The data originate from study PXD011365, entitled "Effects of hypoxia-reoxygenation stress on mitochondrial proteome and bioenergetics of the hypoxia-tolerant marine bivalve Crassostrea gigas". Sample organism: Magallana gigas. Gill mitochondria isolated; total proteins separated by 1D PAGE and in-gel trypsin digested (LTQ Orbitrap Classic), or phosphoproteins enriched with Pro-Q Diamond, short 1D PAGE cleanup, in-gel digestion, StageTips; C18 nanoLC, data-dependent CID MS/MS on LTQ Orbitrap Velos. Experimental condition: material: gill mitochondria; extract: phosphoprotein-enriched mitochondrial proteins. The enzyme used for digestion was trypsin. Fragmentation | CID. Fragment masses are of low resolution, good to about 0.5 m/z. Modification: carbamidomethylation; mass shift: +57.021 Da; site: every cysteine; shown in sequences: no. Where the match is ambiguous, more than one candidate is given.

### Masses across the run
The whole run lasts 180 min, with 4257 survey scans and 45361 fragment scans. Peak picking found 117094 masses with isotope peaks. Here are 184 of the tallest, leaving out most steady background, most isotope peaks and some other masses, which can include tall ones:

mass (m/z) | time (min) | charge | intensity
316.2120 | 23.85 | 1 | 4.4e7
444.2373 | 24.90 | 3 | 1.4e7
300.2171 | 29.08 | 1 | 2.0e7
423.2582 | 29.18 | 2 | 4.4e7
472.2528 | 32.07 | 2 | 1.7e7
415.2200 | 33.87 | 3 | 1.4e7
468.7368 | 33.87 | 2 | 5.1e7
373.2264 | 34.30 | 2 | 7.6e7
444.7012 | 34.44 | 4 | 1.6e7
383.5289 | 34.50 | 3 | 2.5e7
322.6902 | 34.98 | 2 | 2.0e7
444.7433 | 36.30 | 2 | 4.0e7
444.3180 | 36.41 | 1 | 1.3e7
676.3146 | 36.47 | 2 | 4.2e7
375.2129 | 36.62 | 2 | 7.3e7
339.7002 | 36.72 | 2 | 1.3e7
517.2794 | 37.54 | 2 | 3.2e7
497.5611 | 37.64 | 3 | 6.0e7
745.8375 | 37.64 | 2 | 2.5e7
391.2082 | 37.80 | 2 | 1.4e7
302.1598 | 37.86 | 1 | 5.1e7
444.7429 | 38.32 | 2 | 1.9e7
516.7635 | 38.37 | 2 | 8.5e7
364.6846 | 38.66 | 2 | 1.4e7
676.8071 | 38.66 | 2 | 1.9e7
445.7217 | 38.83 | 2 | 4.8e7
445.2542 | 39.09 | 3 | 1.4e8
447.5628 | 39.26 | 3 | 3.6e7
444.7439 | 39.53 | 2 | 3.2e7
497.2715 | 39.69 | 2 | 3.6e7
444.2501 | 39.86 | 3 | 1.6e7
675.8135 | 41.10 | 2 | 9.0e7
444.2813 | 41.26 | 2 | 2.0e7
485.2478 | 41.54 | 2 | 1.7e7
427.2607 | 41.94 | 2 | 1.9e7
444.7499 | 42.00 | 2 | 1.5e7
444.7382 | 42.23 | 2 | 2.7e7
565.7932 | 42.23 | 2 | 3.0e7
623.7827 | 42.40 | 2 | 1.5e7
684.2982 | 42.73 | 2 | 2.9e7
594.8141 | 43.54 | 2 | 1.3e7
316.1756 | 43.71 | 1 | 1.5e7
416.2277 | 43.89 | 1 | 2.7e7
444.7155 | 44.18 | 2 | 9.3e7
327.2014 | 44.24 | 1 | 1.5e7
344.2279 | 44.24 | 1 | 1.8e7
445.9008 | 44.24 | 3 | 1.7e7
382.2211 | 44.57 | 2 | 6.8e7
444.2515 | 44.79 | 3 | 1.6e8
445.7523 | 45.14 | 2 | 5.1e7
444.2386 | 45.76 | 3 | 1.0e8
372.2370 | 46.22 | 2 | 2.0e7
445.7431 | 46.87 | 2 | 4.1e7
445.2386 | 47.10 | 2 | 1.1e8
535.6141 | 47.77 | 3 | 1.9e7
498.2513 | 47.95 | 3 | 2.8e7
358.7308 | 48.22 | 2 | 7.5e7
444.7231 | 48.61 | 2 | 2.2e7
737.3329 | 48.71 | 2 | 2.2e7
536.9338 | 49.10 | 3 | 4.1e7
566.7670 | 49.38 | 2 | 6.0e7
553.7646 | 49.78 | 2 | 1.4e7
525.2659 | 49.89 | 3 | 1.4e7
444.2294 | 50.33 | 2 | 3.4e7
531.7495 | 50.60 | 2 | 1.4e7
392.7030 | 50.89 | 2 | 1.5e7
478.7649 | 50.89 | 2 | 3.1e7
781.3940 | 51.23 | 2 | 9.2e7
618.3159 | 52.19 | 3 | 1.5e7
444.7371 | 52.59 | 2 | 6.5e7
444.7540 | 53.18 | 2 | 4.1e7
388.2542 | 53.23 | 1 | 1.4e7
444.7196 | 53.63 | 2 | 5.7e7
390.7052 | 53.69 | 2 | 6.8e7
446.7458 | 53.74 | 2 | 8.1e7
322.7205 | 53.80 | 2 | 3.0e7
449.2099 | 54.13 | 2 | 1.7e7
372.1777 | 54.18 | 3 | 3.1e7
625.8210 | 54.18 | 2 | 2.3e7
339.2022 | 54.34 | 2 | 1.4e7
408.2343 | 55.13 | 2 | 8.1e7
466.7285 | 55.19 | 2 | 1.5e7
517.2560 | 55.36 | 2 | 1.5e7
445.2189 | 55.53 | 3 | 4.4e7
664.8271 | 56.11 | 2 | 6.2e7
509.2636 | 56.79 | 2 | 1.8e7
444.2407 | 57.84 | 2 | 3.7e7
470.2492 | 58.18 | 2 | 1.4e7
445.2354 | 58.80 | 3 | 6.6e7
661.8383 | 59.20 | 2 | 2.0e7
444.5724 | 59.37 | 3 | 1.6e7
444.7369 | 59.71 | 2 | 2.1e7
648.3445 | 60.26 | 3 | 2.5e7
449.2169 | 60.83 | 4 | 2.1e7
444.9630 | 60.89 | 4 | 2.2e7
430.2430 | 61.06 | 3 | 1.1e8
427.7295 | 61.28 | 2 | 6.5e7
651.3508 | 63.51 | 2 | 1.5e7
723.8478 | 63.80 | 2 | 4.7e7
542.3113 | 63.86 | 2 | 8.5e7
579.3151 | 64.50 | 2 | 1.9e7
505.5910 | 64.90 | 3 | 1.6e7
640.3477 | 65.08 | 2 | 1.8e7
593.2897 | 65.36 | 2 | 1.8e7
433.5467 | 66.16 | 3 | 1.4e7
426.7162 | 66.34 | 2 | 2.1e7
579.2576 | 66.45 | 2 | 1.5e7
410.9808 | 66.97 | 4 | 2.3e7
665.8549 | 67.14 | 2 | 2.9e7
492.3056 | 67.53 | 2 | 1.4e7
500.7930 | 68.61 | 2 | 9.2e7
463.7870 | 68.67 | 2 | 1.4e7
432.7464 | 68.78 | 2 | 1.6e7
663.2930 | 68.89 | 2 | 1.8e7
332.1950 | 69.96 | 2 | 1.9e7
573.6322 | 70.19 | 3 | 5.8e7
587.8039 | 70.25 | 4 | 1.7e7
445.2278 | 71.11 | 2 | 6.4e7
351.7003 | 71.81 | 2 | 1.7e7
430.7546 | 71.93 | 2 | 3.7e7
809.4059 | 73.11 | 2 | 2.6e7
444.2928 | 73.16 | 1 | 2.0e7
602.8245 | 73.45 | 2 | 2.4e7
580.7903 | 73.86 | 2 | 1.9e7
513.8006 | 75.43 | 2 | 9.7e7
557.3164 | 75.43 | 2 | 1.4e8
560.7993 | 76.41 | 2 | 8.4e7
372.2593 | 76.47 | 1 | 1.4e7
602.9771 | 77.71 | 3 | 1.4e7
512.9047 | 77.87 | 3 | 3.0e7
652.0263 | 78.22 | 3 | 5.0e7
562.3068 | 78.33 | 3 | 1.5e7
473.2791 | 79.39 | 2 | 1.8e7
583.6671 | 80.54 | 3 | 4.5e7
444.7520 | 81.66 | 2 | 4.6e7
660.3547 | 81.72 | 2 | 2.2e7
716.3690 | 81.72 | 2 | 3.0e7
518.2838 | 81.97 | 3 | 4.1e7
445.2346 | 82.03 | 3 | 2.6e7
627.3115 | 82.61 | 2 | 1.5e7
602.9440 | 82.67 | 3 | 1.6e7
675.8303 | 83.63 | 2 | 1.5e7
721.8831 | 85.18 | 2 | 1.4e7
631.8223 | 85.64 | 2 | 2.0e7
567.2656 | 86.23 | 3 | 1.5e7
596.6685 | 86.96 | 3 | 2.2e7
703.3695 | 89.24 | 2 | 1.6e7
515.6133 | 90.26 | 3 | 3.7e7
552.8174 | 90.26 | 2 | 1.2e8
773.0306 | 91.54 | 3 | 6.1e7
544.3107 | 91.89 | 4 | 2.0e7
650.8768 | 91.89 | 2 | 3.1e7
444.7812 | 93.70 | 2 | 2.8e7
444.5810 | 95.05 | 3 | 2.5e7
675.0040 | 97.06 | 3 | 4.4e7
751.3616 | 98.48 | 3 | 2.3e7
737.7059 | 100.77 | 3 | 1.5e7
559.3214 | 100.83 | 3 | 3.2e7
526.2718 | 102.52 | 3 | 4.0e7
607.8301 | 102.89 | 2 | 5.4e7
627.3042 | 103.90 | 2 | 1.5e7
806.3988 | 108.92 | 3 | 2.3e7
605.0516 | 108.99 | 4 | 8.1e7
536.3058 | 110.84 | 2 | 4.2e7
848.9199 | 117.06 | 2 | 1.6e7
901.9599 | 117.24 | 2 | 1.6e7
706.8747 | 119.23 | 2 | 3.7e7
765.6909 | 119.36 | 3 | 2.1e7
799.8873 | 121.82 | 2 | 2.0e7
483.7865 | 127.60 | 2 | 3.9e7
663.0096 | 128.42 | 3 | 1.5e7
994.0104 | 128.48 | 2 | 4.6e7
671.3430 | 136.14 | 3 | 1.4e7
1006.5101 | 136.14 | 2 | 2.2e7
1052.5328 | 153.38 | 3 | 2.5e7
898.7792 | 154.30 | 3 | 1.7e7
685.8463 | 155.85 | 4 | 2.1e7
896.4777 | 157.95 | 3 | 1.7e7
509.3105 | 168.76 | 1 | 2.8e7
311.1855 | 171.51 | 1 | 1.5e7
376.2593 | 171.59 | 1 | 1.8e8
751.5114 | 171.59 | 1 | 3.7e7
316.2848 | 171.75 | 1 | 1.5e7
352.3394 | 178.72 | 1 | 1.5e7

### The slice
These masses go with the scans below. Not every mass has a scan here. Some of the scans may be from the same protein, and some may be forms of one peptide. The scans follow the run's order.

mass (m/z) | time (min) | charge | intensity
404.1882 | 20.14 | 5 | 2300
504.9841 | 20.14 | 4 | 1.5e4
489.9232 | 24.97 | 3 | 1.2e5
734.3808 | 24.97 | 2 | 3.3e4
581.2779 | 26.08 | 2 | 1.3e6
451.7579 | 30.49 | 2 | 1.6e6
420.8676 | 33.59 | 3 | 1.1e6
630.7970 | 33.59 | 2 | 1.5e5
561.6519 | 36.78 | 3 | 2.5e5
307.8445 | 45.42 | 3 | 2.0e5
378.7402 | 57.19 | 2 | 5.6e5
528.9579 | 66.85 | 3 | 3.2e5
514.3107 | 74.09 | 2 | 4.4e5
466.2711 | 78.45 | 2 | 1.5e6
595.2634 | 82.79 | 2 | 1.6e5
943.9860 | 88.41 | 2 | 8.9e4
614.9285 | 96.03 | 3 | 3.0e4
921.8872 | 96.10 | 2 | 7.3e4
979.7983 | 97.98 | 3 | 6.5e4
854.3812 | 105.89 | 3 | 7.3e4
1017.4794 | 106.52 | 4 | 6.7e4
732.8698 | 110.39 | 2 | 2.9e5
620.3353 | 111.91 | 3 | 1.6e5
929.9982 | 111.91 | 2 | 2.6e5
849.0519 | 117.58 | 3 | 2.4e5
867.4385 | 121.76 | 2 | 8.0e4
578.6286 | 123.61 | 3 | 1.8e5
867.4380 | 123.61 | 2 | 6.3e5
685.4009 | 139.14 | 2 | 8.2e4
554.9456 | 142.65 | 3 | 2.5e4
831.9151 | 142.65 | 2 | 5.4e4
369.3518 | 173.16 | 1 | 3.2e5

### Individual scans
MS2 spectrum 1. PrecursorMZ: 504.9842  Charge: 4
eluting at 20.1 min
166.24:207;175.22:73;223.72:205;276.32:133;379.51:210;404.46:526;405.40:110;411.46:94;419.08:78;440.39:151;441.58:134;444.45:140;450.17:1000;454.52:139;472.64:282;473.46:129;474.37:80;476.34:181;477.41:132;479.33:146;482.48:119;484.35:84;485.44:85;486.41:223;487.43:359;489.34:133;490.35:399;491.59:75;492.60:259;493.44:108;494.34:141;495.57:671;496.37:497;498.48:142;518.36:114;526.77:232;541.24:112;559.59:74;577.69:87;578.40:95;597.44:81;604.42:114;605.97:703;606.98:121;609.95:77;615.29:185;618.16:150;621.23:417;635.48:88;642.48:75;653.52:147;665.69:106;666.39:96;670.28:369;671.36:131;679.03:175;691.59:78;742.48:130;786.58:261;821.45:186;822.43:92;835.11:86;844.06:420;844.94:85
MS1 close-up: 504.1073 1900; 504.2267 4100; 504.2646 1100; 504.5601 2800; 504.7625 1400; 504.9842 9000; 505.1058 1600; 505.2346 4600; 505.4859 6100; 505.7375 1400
Annotated peaks:
y1+: 175.22
y2++: 166.24
y8++: 490.35
y11+++: 450.17
y16+++: 621.23
b4+: 440.39
b5+: 541.24
b6+: 670.28
b11++: 605.97
b14++: 786.58
b15++: 844.06
b11+++ or y6++: 404.46
Likeliest peptide: RPGETEPDRGDMTEDRR
Chance of being right: 0.99

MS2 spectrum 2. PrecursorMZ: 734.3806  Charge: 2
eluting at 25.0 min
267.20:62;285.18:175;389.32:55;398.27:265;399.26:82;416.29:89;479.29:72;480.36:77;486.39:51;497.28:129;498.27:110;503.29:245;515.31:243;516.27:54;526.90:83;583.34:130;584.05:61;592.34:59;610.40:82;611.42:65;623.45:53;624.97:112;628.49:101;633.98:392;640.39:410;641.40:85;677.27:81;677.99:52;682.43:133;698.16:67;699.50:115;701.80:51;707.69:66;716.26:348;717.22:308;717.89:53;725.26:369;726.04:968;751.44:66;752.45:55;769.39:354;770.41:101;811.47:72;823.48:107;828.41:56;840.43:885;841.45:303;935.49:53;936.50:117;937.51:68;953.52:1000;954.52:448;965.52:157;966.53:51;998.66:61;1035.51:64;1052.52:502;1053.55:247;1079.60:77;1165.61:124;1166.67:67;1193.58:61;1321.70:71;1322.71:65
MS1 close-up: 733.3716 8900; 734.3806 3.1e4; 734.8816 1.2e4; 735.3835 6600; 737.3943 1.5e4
Annotated peaks:
y3+: 389.32
y4+: 503.29
y5+: 640.39
y6+: 769.39
y7+: 840.43
y8+: 953.52
y9+: 1052.52
y9++: 526.90
y10+: 1165.61
y10++: 583.34
y11++: 633.98
y12++: 677.27
b4+: 416.29
b5+: 515.31
b6+: 628.49
b7+: 699.50
b8+: 828.41
b9+: 965.52
b10+: 1079.60
b11+: 1193.58
b12+: 1321.70
y4-NH3+: 486.39
y5-NH3+: 623.45
y6-H2O+: 751.44
y7-NH3+: 823.48
y8-H2O+: 935.49
y8-NH3+: 936.50
y9-NH3+: 1035.51
y11-H2O++: 624.97
b3-H2O+: 285.18
b4-H2O+: 398.27
b5-H2O+: 497.28
b6-H2O+: 610.40
b7-NH3+: 682.43
b8-NH3+: 811.47
precursor-H2O++: 725.26
b5+ 13C: 516.27
y5+ 13C: 641.40
y6+ 13C: 770.41
y7+ 13C: 841.45
y8+ 13C: 954.52
b9+ 13C: 966.53
y9+ 13C: 1053.55
y10+ 13C: 1166.67
b12+ 13C: 1322.71
Likeliest peptide: NSTLVIAEHNNQK
Chance of being right: 0.99

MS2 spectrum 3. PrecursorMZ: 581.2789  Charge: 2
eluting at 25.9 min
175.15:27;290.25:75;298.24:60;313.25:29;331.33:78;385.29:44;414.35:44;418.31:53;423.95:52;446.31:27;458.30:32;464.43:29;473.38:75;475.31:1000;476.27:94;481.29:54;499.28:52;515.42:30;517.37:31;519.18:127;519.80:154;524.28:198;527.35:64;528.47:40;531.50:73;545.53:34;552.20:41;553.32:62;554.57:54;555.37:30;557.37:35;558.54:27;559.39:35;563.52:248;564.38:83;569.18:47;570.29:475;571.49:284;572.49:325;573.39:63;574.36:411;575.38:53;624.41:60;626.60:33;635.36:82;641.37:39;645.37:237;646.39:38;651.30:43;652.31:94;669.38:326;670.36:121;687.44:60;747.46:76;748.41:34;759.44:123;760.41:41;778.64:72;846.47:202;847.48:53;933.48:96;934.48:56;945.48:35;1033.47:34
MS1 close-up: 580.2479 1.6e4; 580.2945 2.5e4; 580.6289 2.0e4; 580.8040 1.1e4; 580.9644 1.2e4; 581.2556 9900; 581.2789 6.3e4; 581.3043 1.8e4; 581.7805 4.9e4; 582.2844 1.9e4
Annotated peaks:
y1+: 175.15
y2+: 290.25
y3+: 418.31
y4+: 475.31
y5+: 574.36
y6+: 645.37
y7+: 759.44
y8+: 846.47
y9+: 945.48
y9++: 473.38
b5+: 517.37
b7+: 687.44
y4-NH3+: 458.30
y5-NH3+: 557.37
b3-H2O+: 298.24
b4-H2O+: 385.29
b5-H2O+: 499.28
b6-H2O+: 570.29
b7-H2O+: 669.38
precursor-H2O++: 572.49
y4+ 13C: 476.27
y5+ 13C: 575.38
y6+ 13C: 646.39
y7+ 13C: 760.41
y8+ 13C: 847.48
Likeliest peptide: ESVSNAVGQDR
Chance of being right: 0.99

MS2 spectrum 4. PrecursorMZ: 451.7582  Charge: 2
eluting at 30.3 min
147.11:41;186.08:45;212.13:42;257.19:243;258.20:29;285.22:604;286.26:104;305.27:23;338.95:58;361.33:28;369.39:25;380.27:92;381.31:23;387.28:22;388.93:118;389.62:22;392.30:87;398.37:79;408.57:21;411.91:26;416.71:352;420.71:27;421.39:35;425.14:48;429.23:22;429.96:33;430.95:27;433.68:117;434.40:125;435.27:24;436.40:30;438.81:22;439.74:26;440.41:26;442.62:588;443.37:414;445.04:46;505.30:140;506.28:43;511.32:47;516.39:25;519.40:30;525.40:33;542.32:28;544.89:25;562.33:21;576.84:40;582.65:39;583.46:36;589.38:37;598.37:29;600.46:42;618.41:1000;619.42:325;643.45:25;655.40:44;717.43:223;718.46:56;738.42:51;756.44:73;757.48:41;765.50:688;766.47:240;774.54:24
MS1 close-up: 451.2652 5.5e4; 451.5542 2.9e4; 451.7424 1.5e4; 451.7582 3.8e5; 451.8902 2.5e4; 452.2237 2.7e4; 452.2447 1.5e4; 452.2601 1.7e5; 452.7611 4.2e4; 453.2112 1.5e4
Annotated peaks:
y1+: 147.11
y3+: 305.27
y4+: 392.30
y5+: 505.30
y6+: 618.41
y7+: 765.50
b2+: 285.22
b3+: 398.37
b4+: 511.32
b5+: 598.37
b6+: 655.40
b7+: 756.44
y6-H2O+: 600.46
b3-H2O+: 380.27
b7-H2O+: 738.42
a2+: 257.19
precursor-H2O++: 442.62
b3-H2O+ 13C: 381.31
y5+ 13C: 506.28
y6+ 13C: 619.42
b7+ 13C: 757.48
y7+ 13C: 766.47
Likeliest peptide: HFIISGTK
Chance of being right: 0.99

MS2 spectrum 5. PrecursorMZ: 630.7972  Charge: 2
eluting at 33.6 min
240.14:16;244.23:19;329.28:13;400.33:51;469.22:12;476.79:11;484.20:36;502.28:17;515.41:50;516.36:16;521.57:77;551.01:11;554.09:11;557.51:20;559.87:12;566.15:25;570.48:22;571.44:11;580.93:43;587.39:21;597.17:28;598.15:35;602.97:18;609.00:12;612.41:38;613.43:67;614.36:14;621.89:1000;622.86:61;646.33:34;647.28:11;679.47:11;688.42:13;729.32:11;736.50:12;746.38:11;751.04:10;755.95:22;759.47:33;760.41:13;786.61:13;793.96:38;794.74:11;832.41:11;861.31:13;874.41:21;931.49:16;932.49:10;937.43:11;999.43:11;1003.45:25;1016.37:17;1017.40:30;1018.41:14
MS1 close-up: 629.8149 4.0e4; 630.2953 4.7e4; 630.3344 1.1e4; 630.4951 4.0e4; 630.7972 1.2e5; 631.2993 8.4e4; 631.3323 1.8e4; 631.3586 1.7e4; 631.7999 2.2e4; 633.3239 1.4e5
Annotated peaks:
y3+: 400.33
y4+: 515.41
y5+: 646.33
y6+: 759.47
y7+: 874.41
y8+: 1003.45
b8+: 1017.40
b4-H2O+: 484.20
b5-H2O+: 597.17
b5-NH3+: 598.15
a5+: 587.39
precursor-H2O++: 621.89
y4+ 13C: 516.36
y5+ 13C: 647.28
y6+ 13C: 760.41
b8+ 13C: 1018.41
Likeliest peptide: EQEDLMDRPK
Chance of being right: 0.99

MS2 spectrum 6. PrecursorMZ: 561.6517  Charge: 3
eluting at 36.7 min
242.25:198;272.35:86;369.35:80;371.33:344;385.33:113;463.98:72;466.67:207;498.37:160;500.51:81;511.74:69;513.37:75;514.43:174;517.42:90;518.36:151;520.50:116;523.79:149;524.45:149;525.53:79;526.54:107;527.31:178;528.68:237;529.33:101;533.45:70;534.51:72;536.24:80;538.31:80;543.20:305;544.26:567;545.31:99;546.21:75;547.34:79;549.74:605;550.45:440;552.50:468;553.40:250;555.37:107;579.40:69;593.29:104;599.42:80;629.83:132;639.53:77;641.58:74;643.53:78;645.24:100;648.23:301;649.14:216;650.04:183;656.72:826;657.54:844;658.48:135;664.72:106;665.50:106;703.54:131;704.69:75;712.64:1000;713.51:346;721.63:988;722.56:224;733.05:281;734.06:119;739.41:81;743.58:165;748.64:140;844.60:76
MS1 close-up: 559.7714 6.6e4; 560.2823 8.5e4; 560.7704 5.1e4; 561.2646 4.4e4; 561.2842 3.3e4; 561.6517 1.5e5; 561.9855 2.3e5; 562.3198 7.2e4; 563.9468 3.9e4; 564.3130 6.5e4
Annotated peaks:
y2+: 272.35
y3+: 385.33
y4+: 498.37
y5+: 599.42
y8+: 844.60
y10++: 544.26
y13++: 721.63
b2+: 242.25
b3+: 371.33
b8++: 463.98
b9++: 514.43
b10++: 543.20
b11++: 593.29
y6-NH3+: 639.53
b5-H2O+: 579.40
y6+ or y12++: 656.72
Likeliest peptide: LKEPEKNSTGTLIPR
Chance of being right: 0.99

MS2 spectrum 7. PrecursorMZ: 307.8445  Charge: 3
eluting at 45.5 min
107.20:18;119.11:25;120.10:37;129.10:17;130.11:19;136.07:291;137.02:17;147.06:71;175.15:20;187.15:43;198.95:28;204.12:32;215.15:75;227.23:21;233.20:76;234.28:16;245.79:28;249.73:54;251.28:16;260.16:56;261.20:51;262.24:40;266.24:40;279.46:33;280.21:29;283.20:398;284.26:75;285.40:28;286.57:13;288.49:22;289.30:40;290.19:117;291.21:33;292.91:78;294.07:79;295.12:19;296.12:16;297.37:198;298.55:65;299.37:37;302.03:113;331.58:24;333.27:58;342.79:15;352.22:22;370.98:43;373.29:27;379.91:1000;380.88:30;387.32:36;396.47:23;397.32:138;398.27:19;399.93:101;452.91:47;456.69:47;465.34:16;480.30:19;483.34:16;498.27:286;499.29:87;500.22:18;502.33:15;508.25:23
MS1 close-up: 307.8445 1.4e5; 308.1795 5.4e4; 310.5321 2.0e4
Annotated peaks:
y1+: 147.06
y2+: 260.16
y3+: 397.32
y4+: 498.27
y6++: 379.91
y5-H2O++: 297.37
a2+: 283.20
precursor-H2O+++: 302.03
immonium F: 120.10
immonium Y: 136.07
y3+ 13C: 398.27
y4+ 13C: 499.29
Likeliest peptide: YFITHLK
Chance of being right: 0.95

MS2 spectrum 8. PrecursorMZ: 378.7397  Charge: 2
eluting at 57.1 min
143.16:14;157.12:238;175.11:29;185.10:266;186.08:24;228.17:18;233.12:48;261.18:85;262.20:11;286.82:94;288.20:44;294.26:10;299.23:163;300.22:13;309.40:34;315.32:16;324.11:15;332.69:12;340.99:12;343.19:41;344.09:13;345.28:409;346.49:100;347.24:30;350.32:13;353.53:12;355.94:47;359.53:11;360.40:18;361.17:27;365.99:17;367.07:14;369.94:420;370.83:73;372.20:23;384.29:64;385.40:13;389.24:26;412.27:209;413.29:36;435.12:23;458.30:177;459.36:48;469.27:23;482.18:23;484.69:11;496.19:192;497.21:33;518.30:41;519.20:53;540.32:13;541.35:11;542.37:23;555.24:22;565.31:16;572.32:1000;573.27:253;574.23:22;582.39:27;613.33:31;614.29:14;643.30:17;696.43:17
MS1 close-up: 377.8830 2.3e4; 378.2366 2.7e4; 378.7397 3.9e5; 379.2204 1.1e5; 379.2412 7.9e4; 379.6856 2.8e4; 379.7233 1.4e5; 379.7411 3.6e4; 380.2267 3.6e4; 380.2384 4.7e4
Annotated peaks:
y1+: 175.11
y2+: 288.20
y3+: 345.28
y4+: 458.30
y5+: 572.32
y5++: 286.82
y6++: 343.19
b2+: 185.10
b3+: 299.23
b4+: 412.27
b5+: 469.27
b6+: 582.39
y5-NH3+: 555.24
a4+: 384.29
a2+ or y1-H2O+: 157.12
precursor-H2O++: 369.94
b4+ 13C: 413.29
y4+ 13C: 459.36
y5+ 13C: 573.27
Likeliest peptide: ALNIGLR
Chance of being right: 0.99

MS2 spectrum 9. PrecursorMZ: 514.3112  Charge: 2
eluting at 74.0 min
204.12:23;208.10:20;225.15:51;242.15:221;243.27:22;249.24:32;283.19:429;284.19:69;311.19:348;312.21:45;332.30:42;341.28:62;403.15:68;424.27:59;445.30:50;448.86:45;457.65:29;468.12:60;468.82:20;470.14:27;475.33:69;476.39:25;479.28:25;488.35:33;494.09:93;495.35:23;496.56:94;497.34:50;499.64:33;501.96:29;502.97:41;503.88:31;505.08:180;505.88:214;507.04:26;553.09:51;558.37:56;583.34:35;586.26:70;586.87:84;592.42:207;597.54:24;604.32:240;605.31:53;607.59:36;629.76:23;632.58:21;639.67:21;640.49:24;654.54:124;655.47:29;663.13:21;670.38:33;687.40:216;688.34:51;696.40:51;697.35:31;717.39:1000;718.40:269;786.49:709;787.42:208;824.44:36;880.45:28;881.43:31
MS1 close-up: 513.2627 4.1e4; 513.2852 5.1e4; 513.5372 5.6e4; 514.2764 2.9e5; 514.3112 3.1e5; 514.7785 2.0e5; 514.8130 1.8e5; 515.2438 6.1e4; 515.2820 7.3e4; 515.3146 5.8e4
Annotated peaks:
y2+: 204.12
y3+: 332.30
y4+: 445.30
y5+: 558.37
y6+: 687.40
y7+: 786.49
b2+: 242.15
b3+: 341.28
b5+: 583.34
b6+: 696.40
b7+: 824.44
b8+: 881.43
y6-NH3+: 670.38
b2-NH3+: 225.15
precursor-H2O++: 505.08
y6+ 13C: 688.34
y7+ 13C: 787.42
Likeliest peptide: LQVELLQGK
Chance of being right: 0.99

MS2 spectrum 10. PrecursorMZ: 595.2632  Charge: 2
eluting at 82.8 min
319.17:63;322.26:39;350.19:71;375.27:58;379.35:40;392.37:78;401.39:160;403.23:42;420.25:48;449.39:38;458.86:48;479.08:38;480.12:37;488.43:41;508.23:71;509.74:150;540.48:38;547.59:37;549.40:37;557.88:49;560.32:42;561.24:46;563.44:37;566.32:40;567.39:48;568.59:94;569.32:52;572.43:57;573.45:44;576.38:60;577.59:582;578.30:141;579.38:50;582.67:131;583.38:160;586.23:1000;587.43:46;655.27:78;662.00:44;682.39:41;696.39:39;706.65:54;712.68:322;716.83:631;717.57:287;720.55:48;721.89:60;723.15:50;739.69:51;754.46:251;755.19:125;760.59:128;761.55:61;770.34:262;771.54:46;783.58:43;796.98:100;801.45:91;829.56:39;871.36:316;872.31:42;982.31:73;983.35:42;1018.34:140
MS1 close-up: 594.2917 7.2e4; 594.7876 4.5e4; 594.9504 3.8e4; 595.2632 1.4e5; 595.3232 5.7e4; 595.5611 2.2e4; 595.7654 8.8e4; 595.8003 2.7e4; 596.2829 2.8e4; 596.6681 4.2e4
Annotated peaks:
y4+: 508.23
y5+: 655.27
y6+: 770.34
y7+: 871.36
y8+: 1018.34
y8++: 509.74
b3+: 319.17
b4+: 420.25
b6+: 682.39
b4-NH3+: 403.23
precursor-H2O++: 586.23
y6+ 13C: 771.54
y7+ 13C: 872.31
Likeliest peptide: GNFTDFEMTK
Chance of being right: 0.99

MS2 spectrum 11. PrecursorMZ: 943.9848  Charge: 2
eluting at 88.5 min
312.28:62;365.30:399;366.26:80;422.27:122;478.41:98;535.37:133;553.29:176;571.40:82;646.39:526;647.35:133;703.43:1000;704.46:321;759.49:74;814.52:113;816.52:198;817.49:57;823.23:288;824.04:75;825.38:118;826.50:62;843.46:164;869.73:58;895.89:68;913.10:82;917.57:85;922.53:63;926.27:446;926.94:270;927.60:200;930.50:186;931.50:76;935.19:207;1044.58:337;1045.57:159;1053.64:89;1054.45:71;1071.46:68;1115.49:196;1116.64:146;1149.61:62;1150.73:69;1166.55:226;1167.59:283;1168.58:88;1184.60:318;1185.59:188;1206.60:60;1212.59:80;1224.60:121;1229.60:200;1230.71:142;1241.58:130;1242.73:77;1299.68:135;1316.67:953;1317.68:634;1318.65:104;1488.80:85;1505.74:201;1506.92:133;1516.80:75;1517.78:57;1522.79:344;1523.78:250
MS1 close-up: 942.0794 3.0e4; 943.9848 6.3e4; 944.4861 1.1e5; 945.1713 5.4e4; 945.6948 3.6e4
Annotated peaks:
y3+: 365.30
y4+: 478.41
y6+: 646.39
y7+: 703.43
y8+: 816.52
y9+: 930.50
y10+: 1044.58
y11+: 1115.49
y12+: 1229.60
y13+: 1316.67
y15+: 1516.80
y16++: 823.23
b5+: 571.40
b8+: 843.46
b10+: 1071.46
b11+: 1184.60
b12+: 1241.58
b15+: 1522.79
y12-NH3+: 1212.59
y13-NH3+: 1299.68
b5-H2O+: 553.29
b8-H2O+: 825.38
b11-H2O+: 1166.55
b11-NH3+: 1167.59
b12-NH3+: 1224.60
b15-NH3+: 1505.74
precursor-H2O++: 935.19
y3+ 13C: 366.26
y6+ 13C: 647.35
y7+ 13C: 704.46
y8+ 13C: 817.49
y9+ 13C: 931.50
y10+ 13C: 1045.57
y11+ 13C: 1116.64
b11-NH3+ 13C: 1168.58
b11+ 13C: 1185.59
y12+ 13C: 1230.71
b12+ 13C: 1242.73
y13+ 13C: 1317.68
b15-NH3+ 13C: 1506.92
y15+ 13C: 1517.78
b15+ 13C: 1523.78
Likeliest peptide: ELQSISNANNLGPAISMK
Chance of being right: 0.99

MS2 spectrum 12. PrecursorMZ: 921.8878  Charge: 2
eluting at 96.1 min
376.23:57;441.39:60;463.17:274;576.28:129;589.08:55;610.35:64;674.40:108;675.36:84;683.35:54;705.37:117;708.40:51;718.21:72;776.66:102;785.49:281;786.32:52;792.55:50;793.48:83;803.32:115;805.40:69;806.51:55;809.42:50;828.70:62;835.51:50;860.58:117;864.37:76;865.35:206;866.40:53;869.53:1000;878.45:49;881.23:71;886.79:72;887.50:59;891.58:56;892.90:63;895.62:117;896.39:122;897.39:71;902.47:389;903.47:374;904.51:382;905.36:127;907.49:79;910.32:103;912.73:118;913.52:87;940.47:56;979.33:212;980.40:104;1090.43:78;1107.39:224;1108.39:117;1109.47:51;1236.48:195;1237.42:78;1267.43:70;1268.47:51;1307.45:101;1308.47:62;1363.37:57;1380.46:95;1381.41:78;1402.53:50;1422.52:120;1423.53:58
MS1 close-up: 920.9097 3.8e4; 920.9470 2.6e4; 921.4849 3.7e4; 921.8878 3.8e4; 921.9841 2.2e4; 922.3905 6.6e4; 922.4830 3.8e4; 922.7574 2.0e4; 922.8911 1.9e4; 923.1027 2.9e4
Annotated peaks:
y3+: 376.23
y4+: 463.17
y5+: 576.28
y6+: 705.37
y7+: 865.35
y8+: 979.33
y9+: 1107.39
y10+: 1236.48
y11+: 1307.45
y12+: 1422.52
y13++: 785.49
y14++: 878.45
b7+: 864.37
b10+: 1267.43
b11+: 1380.46
y9-NH3+: 1090.43
y14-H2O++: 869.53
b6-H2O+: 718.21
precursor-H2O++: 912.73
y7+ 13C: 866.40
y8+ 13C: 980.40
y9+ 13C: 1108.39
y10+ 13C: 1237.42
b10+ 13C: 1268.47
y11+ 13C: 1308.47
b11+ 13C: 1381.41
y12+ 13C: 1423.53
Likeliest peptide: SWFDAEQNCELSNSR
Chance of being right: 0.99

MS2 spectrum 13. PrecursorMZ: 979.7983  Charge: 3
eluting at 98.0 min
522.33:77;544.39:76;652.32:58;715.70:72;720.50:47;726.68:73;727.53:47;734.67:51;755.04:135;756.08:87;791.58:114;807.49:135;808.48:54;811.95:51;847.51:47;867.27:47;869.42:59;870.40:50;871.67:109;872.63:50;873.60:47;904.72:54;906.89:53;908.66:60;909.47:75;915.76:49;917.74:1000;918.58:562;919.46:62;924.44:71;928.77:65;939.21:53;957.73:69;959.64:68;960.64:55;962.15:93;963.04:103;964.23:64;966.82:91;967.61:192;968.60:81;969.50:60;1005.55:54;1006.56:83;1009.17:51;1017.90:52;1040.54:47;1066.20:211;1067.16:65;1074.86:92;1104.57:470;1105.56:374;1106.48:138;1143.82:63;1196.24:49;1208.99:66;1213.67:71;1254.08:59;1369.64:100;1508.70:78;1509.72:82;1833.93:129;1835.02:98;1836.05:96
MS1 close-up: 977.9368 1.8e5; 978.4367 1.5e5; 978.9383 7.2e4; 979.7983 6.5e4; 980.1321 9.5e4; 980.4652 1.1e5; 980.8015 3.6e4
Annotated peaks:
y13+: 1508.70
y13++: 755.04
y16+: 1833.93
y16++: 917.74
y19++: 1066.20
b5+: 522.33
b7+: 720.50
b8+: 807.49
b11+: 1104.57
b23++: 1196.24
y17++ or b19++: 966.82
b8+ 13C: 808.48
b11+ 13C: 1105.56
y13+ 13C: 1509.72
y16+ 13C: 1835.02
Likeliest peptide: HAIEAPTSPTVPDIGPEGYTLDENEER
Chance of being right: 0.90

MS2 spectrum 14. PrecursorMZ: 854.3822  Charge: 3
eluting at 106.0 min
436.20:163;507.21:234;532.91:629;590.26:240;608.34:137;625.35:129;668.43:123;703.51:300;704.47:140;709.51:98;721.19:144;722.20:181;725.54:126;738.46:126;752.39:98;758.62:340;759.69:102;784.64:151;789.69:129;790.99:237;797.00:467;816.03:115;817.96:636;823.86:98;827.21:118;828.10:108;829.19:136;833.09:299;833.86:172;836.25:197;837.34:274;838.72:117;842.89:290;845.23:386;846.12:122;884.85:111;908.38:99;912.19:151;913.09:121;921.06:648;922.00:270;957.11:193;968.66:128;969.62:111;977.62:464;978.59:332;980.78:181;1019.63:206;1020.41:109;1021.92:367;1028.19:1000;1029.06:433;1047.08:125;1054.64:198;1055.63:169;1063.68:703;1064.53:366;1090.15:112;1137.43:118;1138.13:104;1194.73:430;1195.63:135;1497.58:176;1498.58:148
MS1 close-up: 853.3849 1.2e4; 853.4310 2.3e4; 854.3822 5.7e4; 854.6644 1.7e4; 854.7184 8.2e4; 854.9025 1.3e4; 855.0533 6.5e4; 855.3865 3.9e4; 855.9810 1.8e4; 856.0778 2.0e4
Annotated peaks:
y5+: 625.35
y6+: 738.46
y9++: 532.91
y11++: 668.43
y12++: 725.54
y15++: 921.06
y16++: 977.62
y17++: 1028.19
y18++: 1063.68
y18+++: 709.51
y19++: 1137.43
y19+++: 758.62
y20++: 1194.73
y20+++: 797.00
b3+: 436.20
b4+: 507.21
b6+: 721.19
b7+: 836.25
b12+: 1497.58
y10++ or b5-H2O+: 590.26
b5+ or y5-NH3+: 608.34
b12+ 13C: 1498.58
Likeliest peptide: [+42.0106]-MDFATLDM[+15.9949]ENRDPNDINNHLK
Chance of being right: 0.99

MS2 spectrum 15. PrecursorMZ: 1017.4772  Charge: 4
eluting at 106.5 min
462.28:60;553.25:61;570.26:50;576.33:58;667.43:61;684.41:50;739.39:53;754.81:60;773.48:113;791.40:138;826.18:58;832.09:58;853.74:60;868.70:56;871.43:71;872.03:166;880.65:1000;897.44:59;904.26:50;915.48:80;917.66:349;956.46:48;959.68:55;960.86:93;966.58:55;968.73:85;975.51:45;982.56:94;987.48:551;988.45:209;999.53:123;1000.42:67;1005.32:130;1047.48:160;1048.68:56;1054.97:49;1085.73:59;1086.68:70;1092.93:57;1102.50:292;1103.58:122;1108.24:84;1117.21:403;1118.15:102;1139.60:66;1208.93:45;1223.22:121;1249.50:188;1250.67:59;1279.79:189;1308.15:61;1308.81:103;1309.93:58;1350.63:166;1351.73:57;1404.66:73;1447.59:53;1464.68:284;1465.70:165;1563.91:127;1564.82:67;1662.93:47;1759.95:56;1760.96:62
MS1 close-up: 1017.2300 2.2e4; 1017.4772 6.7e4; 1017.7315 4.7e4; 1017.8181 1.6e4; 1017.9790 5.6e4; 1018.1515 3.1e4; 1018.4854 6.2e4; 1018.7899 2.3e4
Annotated peaks:
y6+: 791.40
y7+: 904.26
y8+: 1005.32
y13++: 754.81
y16++: 917.66
y24++: 1308.81
b15++: 826.18
b18++: 968.73
b21++: 1117.21
b23++: 1223.22
b24++: 1279.79
b25++: 1308.15
y8-H2O+: 987.48
b21-H2O++: 1108.24
y8-H2O+ 13C: 988.45
Likeliest peptide: EVSELQEEGKHAIEAPTSPTVPDIGPEGYTLDENEER via the M+1 peak
Chance of being right: 0.65
Competing matches: EVSELQ[+0.9840]EEGKHAIEAPTSPTVPDIGPEGYTLDENEER 0.15
A deamidated peptide is hard to tell from a heavier isotope of the unmodified one.

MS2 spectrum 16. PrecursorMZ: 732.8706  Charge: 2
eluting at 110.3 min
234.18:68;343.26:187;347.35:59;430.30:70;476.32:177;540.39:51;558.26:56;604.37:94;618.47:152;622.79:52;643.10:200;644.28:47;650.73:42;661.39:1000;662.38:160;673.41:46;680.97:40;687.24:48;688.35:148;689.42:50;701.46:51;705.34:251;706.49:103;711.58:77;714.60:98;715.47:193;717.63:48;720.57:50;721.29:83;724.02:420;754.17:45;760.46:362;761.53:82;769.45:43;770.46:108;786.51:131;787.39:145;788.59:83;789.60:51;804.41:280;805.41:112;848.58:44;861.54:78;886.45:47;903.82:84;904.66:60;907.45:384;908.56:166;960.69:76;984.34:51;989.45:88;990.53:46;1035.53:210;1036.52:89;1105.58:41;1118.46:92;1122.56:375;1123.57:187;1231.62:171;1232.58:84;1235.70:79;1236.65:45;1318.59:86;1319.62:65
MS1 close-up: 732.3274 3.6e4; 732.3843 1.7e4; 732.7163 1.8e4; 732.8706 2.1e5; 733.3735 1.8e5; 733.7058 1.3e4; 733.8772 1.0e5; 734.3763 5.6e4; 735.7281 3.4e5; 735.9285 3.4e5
Annotated peaks:
y2+: 234.18
y3+: 347.35
y4+: 476.32
y5+: 604.37
y6+: 661.39
y7+: 760.46
y8+: 907.45
y9+: 1035.53
y10+: 1122.56
y11+: 1235.70
y11++: 618.47
b3+: 343.26
b4+: 430.30
b5+: 558.26
b6+: 705.34
b7+: 804.41
b8+: 861.54
b9+: 989.45
b10+: 1118.46
b11+: 1231.62
b12+: 1318.59
y10-NH3+: 1105.58
b5-H2O+: 540.39
b6-H2O+: 687.24
b6-NH3+: 688.35
b7-NH3+: 787.39
precursor-H2O++: 724.02
y6+ 13C: 662.38
b6-NH3+ 13C: 689.42
b6+ 13C: 706.49
y7+ 13C: 761.53
b7-NH3+ 13C: 788.59
b7+ 13C: 805.41
y8+ 13C: 908.56
b9+ 13C: 990.53
y9+ 13C: 1036.52
y10+ 13C: 1123.57
b11+ 13C: 1232.58
y11+ 13C: 1236.65
b12+ 13C: 1319.62
Likeliest peptide: NDLSQFVGQELSK
Chance of being right: 0.99

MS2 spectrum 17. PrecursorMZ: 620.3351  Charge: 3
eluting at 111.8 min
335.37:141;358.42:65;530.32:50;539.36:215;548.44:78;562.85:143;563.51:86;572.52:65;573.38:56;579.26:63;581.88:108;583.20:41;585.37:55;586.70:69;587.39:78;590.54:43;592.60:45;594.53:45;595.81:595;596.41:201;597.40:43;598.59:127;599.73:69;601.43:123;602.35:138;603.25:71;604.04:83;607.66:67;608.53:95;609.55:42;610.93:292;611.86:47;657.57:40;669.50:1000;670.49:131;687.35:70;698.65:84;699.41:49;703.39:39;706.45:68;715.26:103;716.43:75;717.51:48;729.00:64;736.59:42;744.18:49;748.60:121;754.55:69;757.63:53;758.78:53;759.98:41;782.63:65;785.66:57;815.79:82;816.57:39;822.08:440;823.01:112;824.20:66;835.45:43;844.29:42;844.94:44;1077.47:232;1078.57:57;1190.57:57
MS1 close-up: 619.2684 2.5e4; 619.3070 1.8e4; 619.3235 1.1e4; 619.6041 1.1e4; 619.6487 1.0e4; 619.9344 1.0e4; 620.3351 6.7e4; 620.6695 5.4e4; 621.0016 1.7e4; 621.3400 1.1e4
Annotated peaks:
y5+: 572.52
y6+: 669.50
y6++: 335.37
y7+: 782.63
y10++: 594.53
y15++: 815.79
b6+: 601.43
b8+: 835.45
b10+: 1077.47
b10++: 539.36
b11+: 1190.57
b11++: 595.81
y6+ 13C: 670.49
b10+ 13C: 1078.57
Likeliest peptide: LDVDGTAYNQLPVVNIK
Chance of being right: 0.90

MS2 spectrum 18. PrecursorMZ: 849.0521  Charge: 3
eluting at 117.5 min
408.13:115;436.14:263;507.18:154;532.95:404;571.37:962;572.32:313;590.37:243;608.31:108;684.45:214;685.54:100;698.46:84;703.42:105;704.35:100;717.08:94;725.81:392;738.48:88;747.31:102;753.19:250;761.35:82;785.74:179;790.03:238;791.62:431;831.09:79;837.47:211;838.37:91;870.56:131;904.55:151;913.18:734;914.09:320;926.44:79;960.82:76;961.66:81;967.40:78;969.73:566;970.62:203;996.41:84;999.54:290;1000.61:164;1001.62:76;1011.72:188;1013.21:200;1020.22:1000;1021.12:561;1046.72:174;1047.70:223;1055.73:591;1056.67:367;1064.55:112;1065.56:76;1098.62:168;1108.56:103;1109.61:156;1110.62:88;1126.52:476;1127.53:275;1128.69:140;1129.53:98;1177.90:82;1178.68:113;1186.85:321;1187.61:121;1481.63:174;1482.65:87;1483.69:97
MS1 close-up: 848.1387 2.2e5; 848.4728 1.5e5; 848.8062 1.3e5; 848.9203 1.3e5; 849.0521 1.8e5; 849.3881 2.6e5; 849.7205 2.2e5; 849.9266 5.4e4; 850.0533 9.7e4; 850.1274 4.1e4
Against scan 14, the neutral mass is about 15.99 Da lighter. The peaks in common include scan 14's b3+, b4+, y6+, y9++ and y12++. Moved by the same mass, divided by the ion's charge: scan 14's b12+ to 1481.63, y15++ to 913.18, y16++ to 969.73, y17++ to 1020.22, y18++ to 1055.73.
Annotated peaks:
y6+: 738.48
y9+: 1064.55
y9++: 532.95
y12++: 725.81
y15++: 913.18
y16++: 969.73
y17++: 1020.22
y18++: 1055.73
y19+++: 753.19
y20++: 1186.85
y20+++: 791.62
b3+: 436.14
b4+: 507.18
b12+: 1481.63
b15++: 904.55
a3+: 408.13
y10++ or b5-H2O+: 590.37
b5+ or y5-NH3+: 608.31
y13++ or b13++: 790.03
y9+ 13C: 1065.56
b12+ 13C: 1482.65
Likeliest peptide: [+42.0106]-MDFATLDMENRDPNDINNHLK
Chance of being right: 0.99

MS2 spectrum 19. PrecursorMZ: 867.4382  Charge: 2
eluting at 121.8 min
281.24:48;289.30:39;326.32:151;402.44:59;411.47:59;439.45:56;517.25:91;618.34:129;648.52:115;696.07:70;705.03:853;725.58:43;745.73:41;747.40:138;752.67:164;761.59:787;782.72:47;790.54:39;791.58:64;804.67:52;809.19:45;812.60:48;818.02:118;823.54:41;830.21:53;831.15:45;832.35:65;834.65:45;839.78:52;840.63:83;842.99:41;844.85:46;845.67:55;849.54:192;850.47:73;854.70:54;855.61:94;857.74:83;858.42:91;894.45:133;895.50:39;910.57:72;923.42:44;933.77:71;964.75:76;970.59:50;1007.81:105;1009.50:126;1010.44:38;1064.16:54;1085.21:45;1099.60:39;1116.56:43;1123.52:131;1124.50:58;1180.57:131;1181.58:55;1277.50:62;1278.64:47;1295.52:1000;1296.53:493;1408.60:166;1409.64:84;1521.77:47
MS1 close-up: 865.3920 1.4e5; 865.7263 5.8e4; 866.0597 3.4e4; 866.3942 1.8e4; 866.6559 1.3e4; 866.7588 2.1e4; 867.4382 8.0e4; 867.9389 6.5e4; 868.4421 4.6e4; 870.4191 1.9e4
Annotated peaks:
y2+: 289.30
y4+: 517.25
y5+: 618.34
y6+: 747.40
y7+: 894.45
y8+: 1009.50
y9+: 1123.52
y10+: 1180.57
y11+: 1295.52
y11++: 648.52
y12+: 1408.60
y12++: 705.03
y13+: 1521.77
y13++: 761.59
y14++: 818.02
b3+: 326.32
b4+: 439.45
b7+: 725.58
b8+: 840.63
b10+: 1116.56
y11-H2O+: 1277.50
b8-NH3+: 823.54
b9-NH3+: 970.59
b10-NH3+: 1099.60
a4+: 411.47
precursor-H2O++: 858.42
y7+ 13C: 895.50
y8+ 13C: 1010.44
y9+ 13C: 1124.50
y10+ 13C: 1181.58
y11+ 13C: 1296.53
y12+ 13C: 1409.64
Likeliest peptide: VLLLDGNDFETDINR
Chance of being right: 0.99

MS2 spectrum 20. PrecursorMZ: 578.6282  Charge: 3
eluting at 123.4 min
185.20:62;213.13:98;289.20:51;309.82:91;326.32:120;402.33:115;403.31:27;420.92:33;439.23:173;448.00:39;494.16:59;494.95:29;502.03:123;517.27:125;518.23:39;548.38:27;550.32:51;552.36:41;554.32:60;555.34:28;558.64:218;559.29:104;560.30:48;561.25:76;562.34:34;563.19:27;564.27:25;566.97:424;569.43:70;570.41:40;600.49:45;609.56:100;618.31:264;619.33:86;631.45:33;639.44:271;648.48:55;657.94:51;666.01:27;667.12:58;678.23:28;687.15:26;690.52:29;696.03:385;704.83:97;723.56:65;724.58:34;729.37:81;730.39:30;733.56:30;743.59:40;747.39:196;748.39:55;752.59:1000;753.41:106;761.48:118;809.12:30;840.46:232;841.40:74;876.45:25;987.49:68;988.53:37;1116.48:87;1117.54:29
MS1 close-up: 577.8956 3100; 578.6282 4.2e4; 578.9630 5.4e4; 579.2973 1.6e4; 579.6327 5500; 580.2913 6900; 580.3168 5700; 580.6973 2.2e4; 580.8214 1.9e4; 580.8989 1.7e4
Same neutral mass as scan 19, at another charge, but 2 min later. The peaks in common include scan 19's b10+, y2+, y4+, y5+, y6+, y11++, y12++ and y13++.
Annotated peaks:
y2+: 289.20
y3+: 402.33
y4+: 517.27
y5+: 618.31
y5++: 309.82
y6+: 747.39
y11++: 648.48
y12++: 704.83
y13++: 761.48
b2+: 213.13
b3+: 326.32
b5+: 554.32
b8+: 840.46
b8++: 420.92
b9+: 987.49
b10+: 1116.48
b10++: 558.64
b11++: 609.56
y6-H2O+: 729.37
y7-H2O+: 876.45
y11-H2O++: 639.44
y12-H2O++: 696.03
y13-H2O++: 752.59
a2+: 185.20
y3+ 13C: 403.31
y4+ 13C: 518.23
b5+ 13C: 555.34
y5+ 13C: 619.33
y6+ 13C: 748.39
b8+ 13C: 841.40
b9+ 13C: 988.53
b10+ 13C: 1117.54
Likeliest peptide: VLLLDGNDFETDINR
Chance of being right: 0.99

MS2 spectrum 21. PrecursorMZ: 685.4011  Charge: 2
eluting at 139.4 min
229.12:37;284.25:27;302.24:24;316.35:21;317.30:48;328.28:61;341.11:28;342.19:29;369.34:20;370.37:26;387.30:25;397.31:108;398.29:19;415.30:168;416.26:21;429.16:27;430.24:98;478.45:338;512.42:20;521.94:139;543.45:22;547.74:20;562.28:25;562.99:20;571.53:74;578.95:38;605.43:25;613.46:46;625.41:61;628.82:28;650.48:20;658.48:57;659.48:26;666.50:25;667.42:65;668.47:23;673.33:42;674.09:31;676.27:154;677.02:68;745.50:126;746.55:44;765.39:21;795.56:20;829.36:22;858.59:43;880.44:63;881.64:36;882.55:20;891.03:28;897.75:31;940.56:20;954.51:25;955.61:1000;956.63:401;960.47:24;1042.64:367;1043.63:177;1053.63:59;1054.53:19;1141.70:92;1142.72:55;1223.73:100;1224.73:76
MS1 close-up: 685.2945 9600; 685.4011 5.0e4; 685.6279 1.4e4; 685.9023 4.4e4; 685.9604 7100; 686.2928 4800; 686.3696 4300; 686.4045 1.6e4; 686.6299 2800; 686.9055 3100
Annotated peaks:
y3+: 317.30
y4+: 430.24
y5+: 543.45
y6+: 658.48
y7+: 745.50
y8+: 858.59
y9+: 955.61
y9++: 478.45
y10+: 1042.64
y10++: 521.94
y11+: 1141.70
y11++: 571.53
b2+: 229.12
b3+: 328.28
b4+: 415.30
b5+: 512.42
b6+: 625.41
b9+: 940.56
b10+: 1053.63
b12+: 1223.73
b4-H2O+: 397.31
a4+: 387.30
precursor-H2O++: 676.27
b4-H2O+ 13C: 398.29
b4+ 13C: 416.26
y6+ 13C: 659.48
y7+ 13C: 746.55
y9+ 13C: 956.63
y10+ 13C: 1043.63
b10+ 13C: 1054.53
y11+ 13C: 1142.72
b12+ 13C: 1224.73
Likeliest peptide: LDVSPISDIIGIK
Chance of being right: 0.99

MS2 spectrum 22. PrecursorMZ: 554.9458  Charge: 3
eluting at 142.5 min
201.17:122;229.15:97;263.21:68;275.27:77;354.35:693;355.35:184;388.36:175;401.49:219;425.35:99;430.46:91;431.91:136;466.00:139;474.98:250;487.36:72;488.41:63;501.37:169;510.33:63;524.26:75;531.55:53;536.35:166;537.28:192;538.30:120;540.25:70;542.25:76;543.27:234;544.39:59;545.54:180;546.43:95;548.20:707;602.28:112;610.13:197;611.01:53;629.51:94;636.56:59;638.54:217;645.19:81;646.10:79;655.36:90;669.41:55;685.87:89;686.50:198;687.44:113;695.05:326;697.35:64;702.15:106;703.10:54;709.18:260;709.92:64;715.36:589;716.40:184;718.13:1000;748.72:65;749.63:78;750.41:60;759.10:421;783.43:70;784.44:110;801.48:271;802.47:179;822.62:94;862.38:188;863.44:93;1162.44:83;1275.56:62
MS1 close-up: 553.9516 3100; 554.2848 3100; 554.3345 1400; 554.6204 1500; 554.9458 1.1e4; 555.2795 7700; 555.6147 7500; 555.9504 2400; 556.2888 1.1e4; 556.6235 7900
Annotated peaks:
y2+: 275.27
y3+: 388.36
y4+: 501.37
y6+: 686.50
y7+: 801.48
y7++: 401.49
y8++: 474.98
y9++: 531.55
y12++: 718.13
b2+: 229.15
b4+: 487.36
b5+: 602.28
b6+: 715.36
b7+: 862.38
b7++: 431.91
b10+: 1162.44
b11+: 1275.56
b11++: 638.54
b12++: 695.05
b13++: 759.10
y6-NH3+: 669.41
y7-H2O+: 783.43
y7-NH3+: 784.44
y8-H2O++: 466.00
b6-H2O+: 697.35
b12-H2O++: 685.87
a2+: 201.17
y5+ or b11-H2O++: 629.51
y6+ 13C: 687.44
b6+ 13C: 716.40
y7+ 13C: 802.47
b7+ 13C: 863.44
Likeliest peptide: DIEEDLFDGQILQK
Chance of being right: 0.99

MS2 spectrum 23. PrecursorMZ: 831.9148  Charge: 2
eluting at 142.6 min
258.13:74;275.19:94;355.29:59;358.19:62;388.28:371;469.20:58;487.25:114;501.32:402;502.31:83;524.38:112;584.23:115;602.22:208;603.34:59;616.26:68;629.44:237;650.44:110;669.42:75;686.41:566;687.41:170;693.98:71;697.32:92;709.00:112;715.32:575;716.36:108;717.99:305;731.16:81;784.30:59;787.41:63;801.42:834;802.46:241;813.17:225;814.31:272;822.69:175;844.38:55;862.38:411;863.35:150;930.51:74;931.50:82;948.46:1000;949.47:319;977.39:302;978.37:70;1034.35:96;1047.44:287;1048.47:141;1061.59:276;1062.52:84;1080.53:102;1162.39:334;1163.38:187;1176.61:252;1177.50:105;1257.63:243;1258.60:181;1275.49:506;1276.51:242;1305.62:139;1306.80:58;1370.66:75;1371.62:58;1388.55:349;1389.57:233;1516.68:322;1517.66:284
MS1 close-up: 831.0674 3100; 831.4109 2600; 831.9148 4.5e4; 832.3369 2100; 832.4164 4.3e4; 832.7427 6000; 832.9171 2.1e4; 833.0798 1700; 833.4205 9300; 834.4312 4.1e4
The same neutral mass as scan 22, at another charge and at about the same time. Shared peaks include that scan's b10+, b11+, y2+, y3+, y4+, y6+, y7+ and y12++.
Annotated peaks:
y2+: 275.19
y3+: 388.28
y4+: 501.32
y5+: 629.44
y6+: 686.41
y7+: 801.42
y8+: 948.46
y9+: 1061.59
y10+: 1176.61
y11+: 1305.62
y12++: 717.99
b3+: 358.19
b4+: 487.25
b5+: 602.22
b6+: 715.32
b7+: 862.38
b8+: 977.39
b9+: 1034.35
b10+: 1162.39
b11+: 1275.49
b12+: 1388.55
b13+: 1516.68
y2-NH3+: 258.13
y6-NH3+: 669.42
y7-NH3+: 784.30
y8-H2O+: 930.51
y8-NH3+: 931.50
y12-H2O++: 709.00
b4-H2O+: 469.20
b5-H2O+: 584.23
b6-H2O+: 697.32
b7-H2O+: 844.38
b11-H2O+: 1257.63
b12-H2O+: 1370.66
y4+ 13C: 502.31
b5+ 13C: 603.34
y6+ 13C: 687.41
b6+ 13C: 716.36
y7+ 13C: 802.46
b7+ 13C: 863.35
y8+ 13C: 949.47
b8+ 13C: 978.37
y9+ 13C: 1062.52
b10+ 13C: 1163.38
y10+ 13C: 1177.50
b11-H2O+ 13C: 1258.60
b11+ 13C: 1276.51
y11+ 13C: 1306.80
b12+ 13C: 1389.57
b13+ 13C: 1517.66
Likeliest peptide: DIEEDLFDGQILQK
Chance of being right: 0.99

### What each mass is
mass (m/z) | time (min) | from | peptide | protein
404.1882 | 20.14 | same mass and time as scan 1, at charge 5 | RPGETEPDRGDMTEDRR | FERM domain-containing protein (A0A8W8MXX5)
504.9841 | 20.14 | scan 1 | RPGETEPDRGDMTEDRR | FERM domain-containing protein (A0A8W8MXX5)
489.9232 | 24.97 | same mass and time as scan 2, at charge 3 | NSTLVIAEHNNQK | Electron transfer flavoprotein subunit alpha (A0A8W8HS69)
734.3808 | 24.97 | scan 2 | NSTLVIAEHNNQK | Electron transfer flavoprotein subunit alpha (A0A8W8HS69)
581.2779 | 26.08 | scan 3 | ESVSNAVGQDR | LRAT domain-containing protein (A0A8W8NSX0)
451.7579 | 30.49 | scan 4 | HFIISGTK | LRAT domain-containing protein (A0A8W8NSX0)
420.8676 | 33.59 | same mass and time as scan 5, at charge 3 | EQEDLMDRPK | FERM domain-containing protein (A0A8W8MXX5)
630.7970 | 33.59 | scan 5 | EQEDLMDRPK | FERM domain-containing protein (A0A8W8MXX5)
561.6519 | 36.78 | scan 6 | LKEPEKNSTGTLIPR | FERM domain-containing protein (A0A8W8MXX5)
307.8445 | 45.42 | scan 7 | YFITHLK | Rho GTPase-activating protein 5 (K1S493)
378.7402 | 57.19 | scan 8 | ALNIGLR | 28S ribosomal protein S11, mitochondrial (A0A8W8HLG9)
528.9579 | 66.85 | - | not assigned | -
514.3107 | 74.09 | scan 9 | LQVELLQGK | Rho GTPase-activating protein 5 (K1S493)
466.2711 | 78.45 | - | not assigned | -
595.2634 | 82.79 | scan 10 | GNFTDFEMTK | Rho GTPase-activating protein 5 (K1S493)
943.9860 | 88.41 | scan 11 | ELQSISNANNLGPAISMK | Eukaryotic translation initiation factor 3 subunit C (K1P5V7)
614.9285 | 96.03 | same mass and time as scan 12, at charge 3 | SWFDAEQNCELSNSR | WSC domain-containing protein (A0A8W8NJY1)
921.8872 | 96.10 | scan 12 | SWFDAEQNCELSNSR | WSC domain-containing protein (A0A8W8NJY1)
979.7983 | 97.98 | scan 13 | HAIEAPTSPTVPDIGPEGYTLDENEER | Calponin-homology (CH) domain-containing protein (A0A8W8J4N6)
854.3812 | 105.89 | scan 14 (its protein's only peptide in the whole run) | [+42.0106]-MDFATLDM[+15.9949]ENRDPNDINNHLK | Caveolin (K1RAQ0) (rests on one peptide)
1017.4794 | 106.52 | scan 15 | EVSELQEEGKHAIEAPTSPTVPDIGPEGYTLDENEER via the M+1 peak (uncertain) | Calponin-homology (CH) domain-containing protein (A0A8W8J4N6), if the peptide is right
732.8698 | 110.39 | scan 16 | NDLSQFVGQELSK | Electron transfer flavoprotein subunit alpha (A0A8W8HS69)
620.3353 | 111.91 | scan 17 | LDVDGTAYNQLPVVNIK | 28S ribosomal protein S11, mitochondrial (A0A8W8HLG9)
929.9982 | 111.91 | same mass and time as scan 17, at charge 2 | LDVDGTAYNQLPVVNIK | 28S ribosomal protein S11, mitochondrial (A0A8W8HLG9)
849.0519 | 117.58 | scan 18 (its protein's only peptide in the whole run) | [+42.0106]-MDFATLDMENRDPNDINNHLK | Caveolin (K1RAQ0) (rests on one peptide)
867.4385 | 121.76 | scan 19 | VLLLDGNDFETDINR | FERM domain-containing protein (A0A8W8MXX5)
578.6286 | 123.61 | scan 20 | VLLLDGNDFETDINR | FERM domain-containing protein (A0A8W8MXX5)
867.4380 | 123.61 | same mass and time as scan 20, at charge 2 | VLLLDGNDFETDINR | FERM domain-containing protein (A0A8W8MXX5)
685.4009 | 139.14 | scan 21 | LDVSPISDIIGIK | Electron transfer flavoprotein subunit alpha (A0A8W8HS69)
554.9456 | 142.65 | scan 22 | DIEEDLFDGQILQK | Calponin-homology (CH) domain-containing protein (A0A8W8J4N6)
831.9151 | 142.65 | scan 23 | DIEEDLFDGQILQK | Calponin-homology (CH) domain-containing protein (A0A8W8J4N6)
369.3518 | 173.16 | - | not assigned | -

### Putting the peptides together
- Scans 1, 5, 6, 19 and 20: 4 peptides of FERM domain-containing protein (A0A8W8MXX5, Magallana gigas). These scans cover residues 33-47, 309-323, 340-349 and 415-431 of its 846 residues.
- Scans 2, 16 and 21: 3 peptides of Electron transfer flavoprotein subunit alpha (A0A8W8HS69, Magallana gigas). These scans cover residues 22-34, 128-140 and 196-208 of its 335 residues.
- Scans 3 and 4: 2 peptides of LRAT domain-containing protein (A0A8W8NSX0, Magallana gigas). These scans cover residues 57-64 and 73-83 of its 95 residues.
- Scans 7, 9 and 10: 3 peptides of Rho GTPase-activating protein 5 (CGI_10028030, K1S493, Magallana gigas). These scans cover residues 1212-1221, 1348-1356 and 1442-1448 of its 1517 residues.
- Scans 8 and 17: 2 peptides of 28S ribosomal protein S11, mitochondrial (A0A8W8HLG9, Magallana gigas). These scans cover residues 64-80 and 130-136 of its 185 residues.
- Scans 13, 22 and 23: 2 peptides of Calponin-homology (CH) domain-containing protein (A0A8W8J4N6, Magallana gigas). These scans cover residues 44-70 and 107-120 of its 364 residues. Scan 15 may belong here too.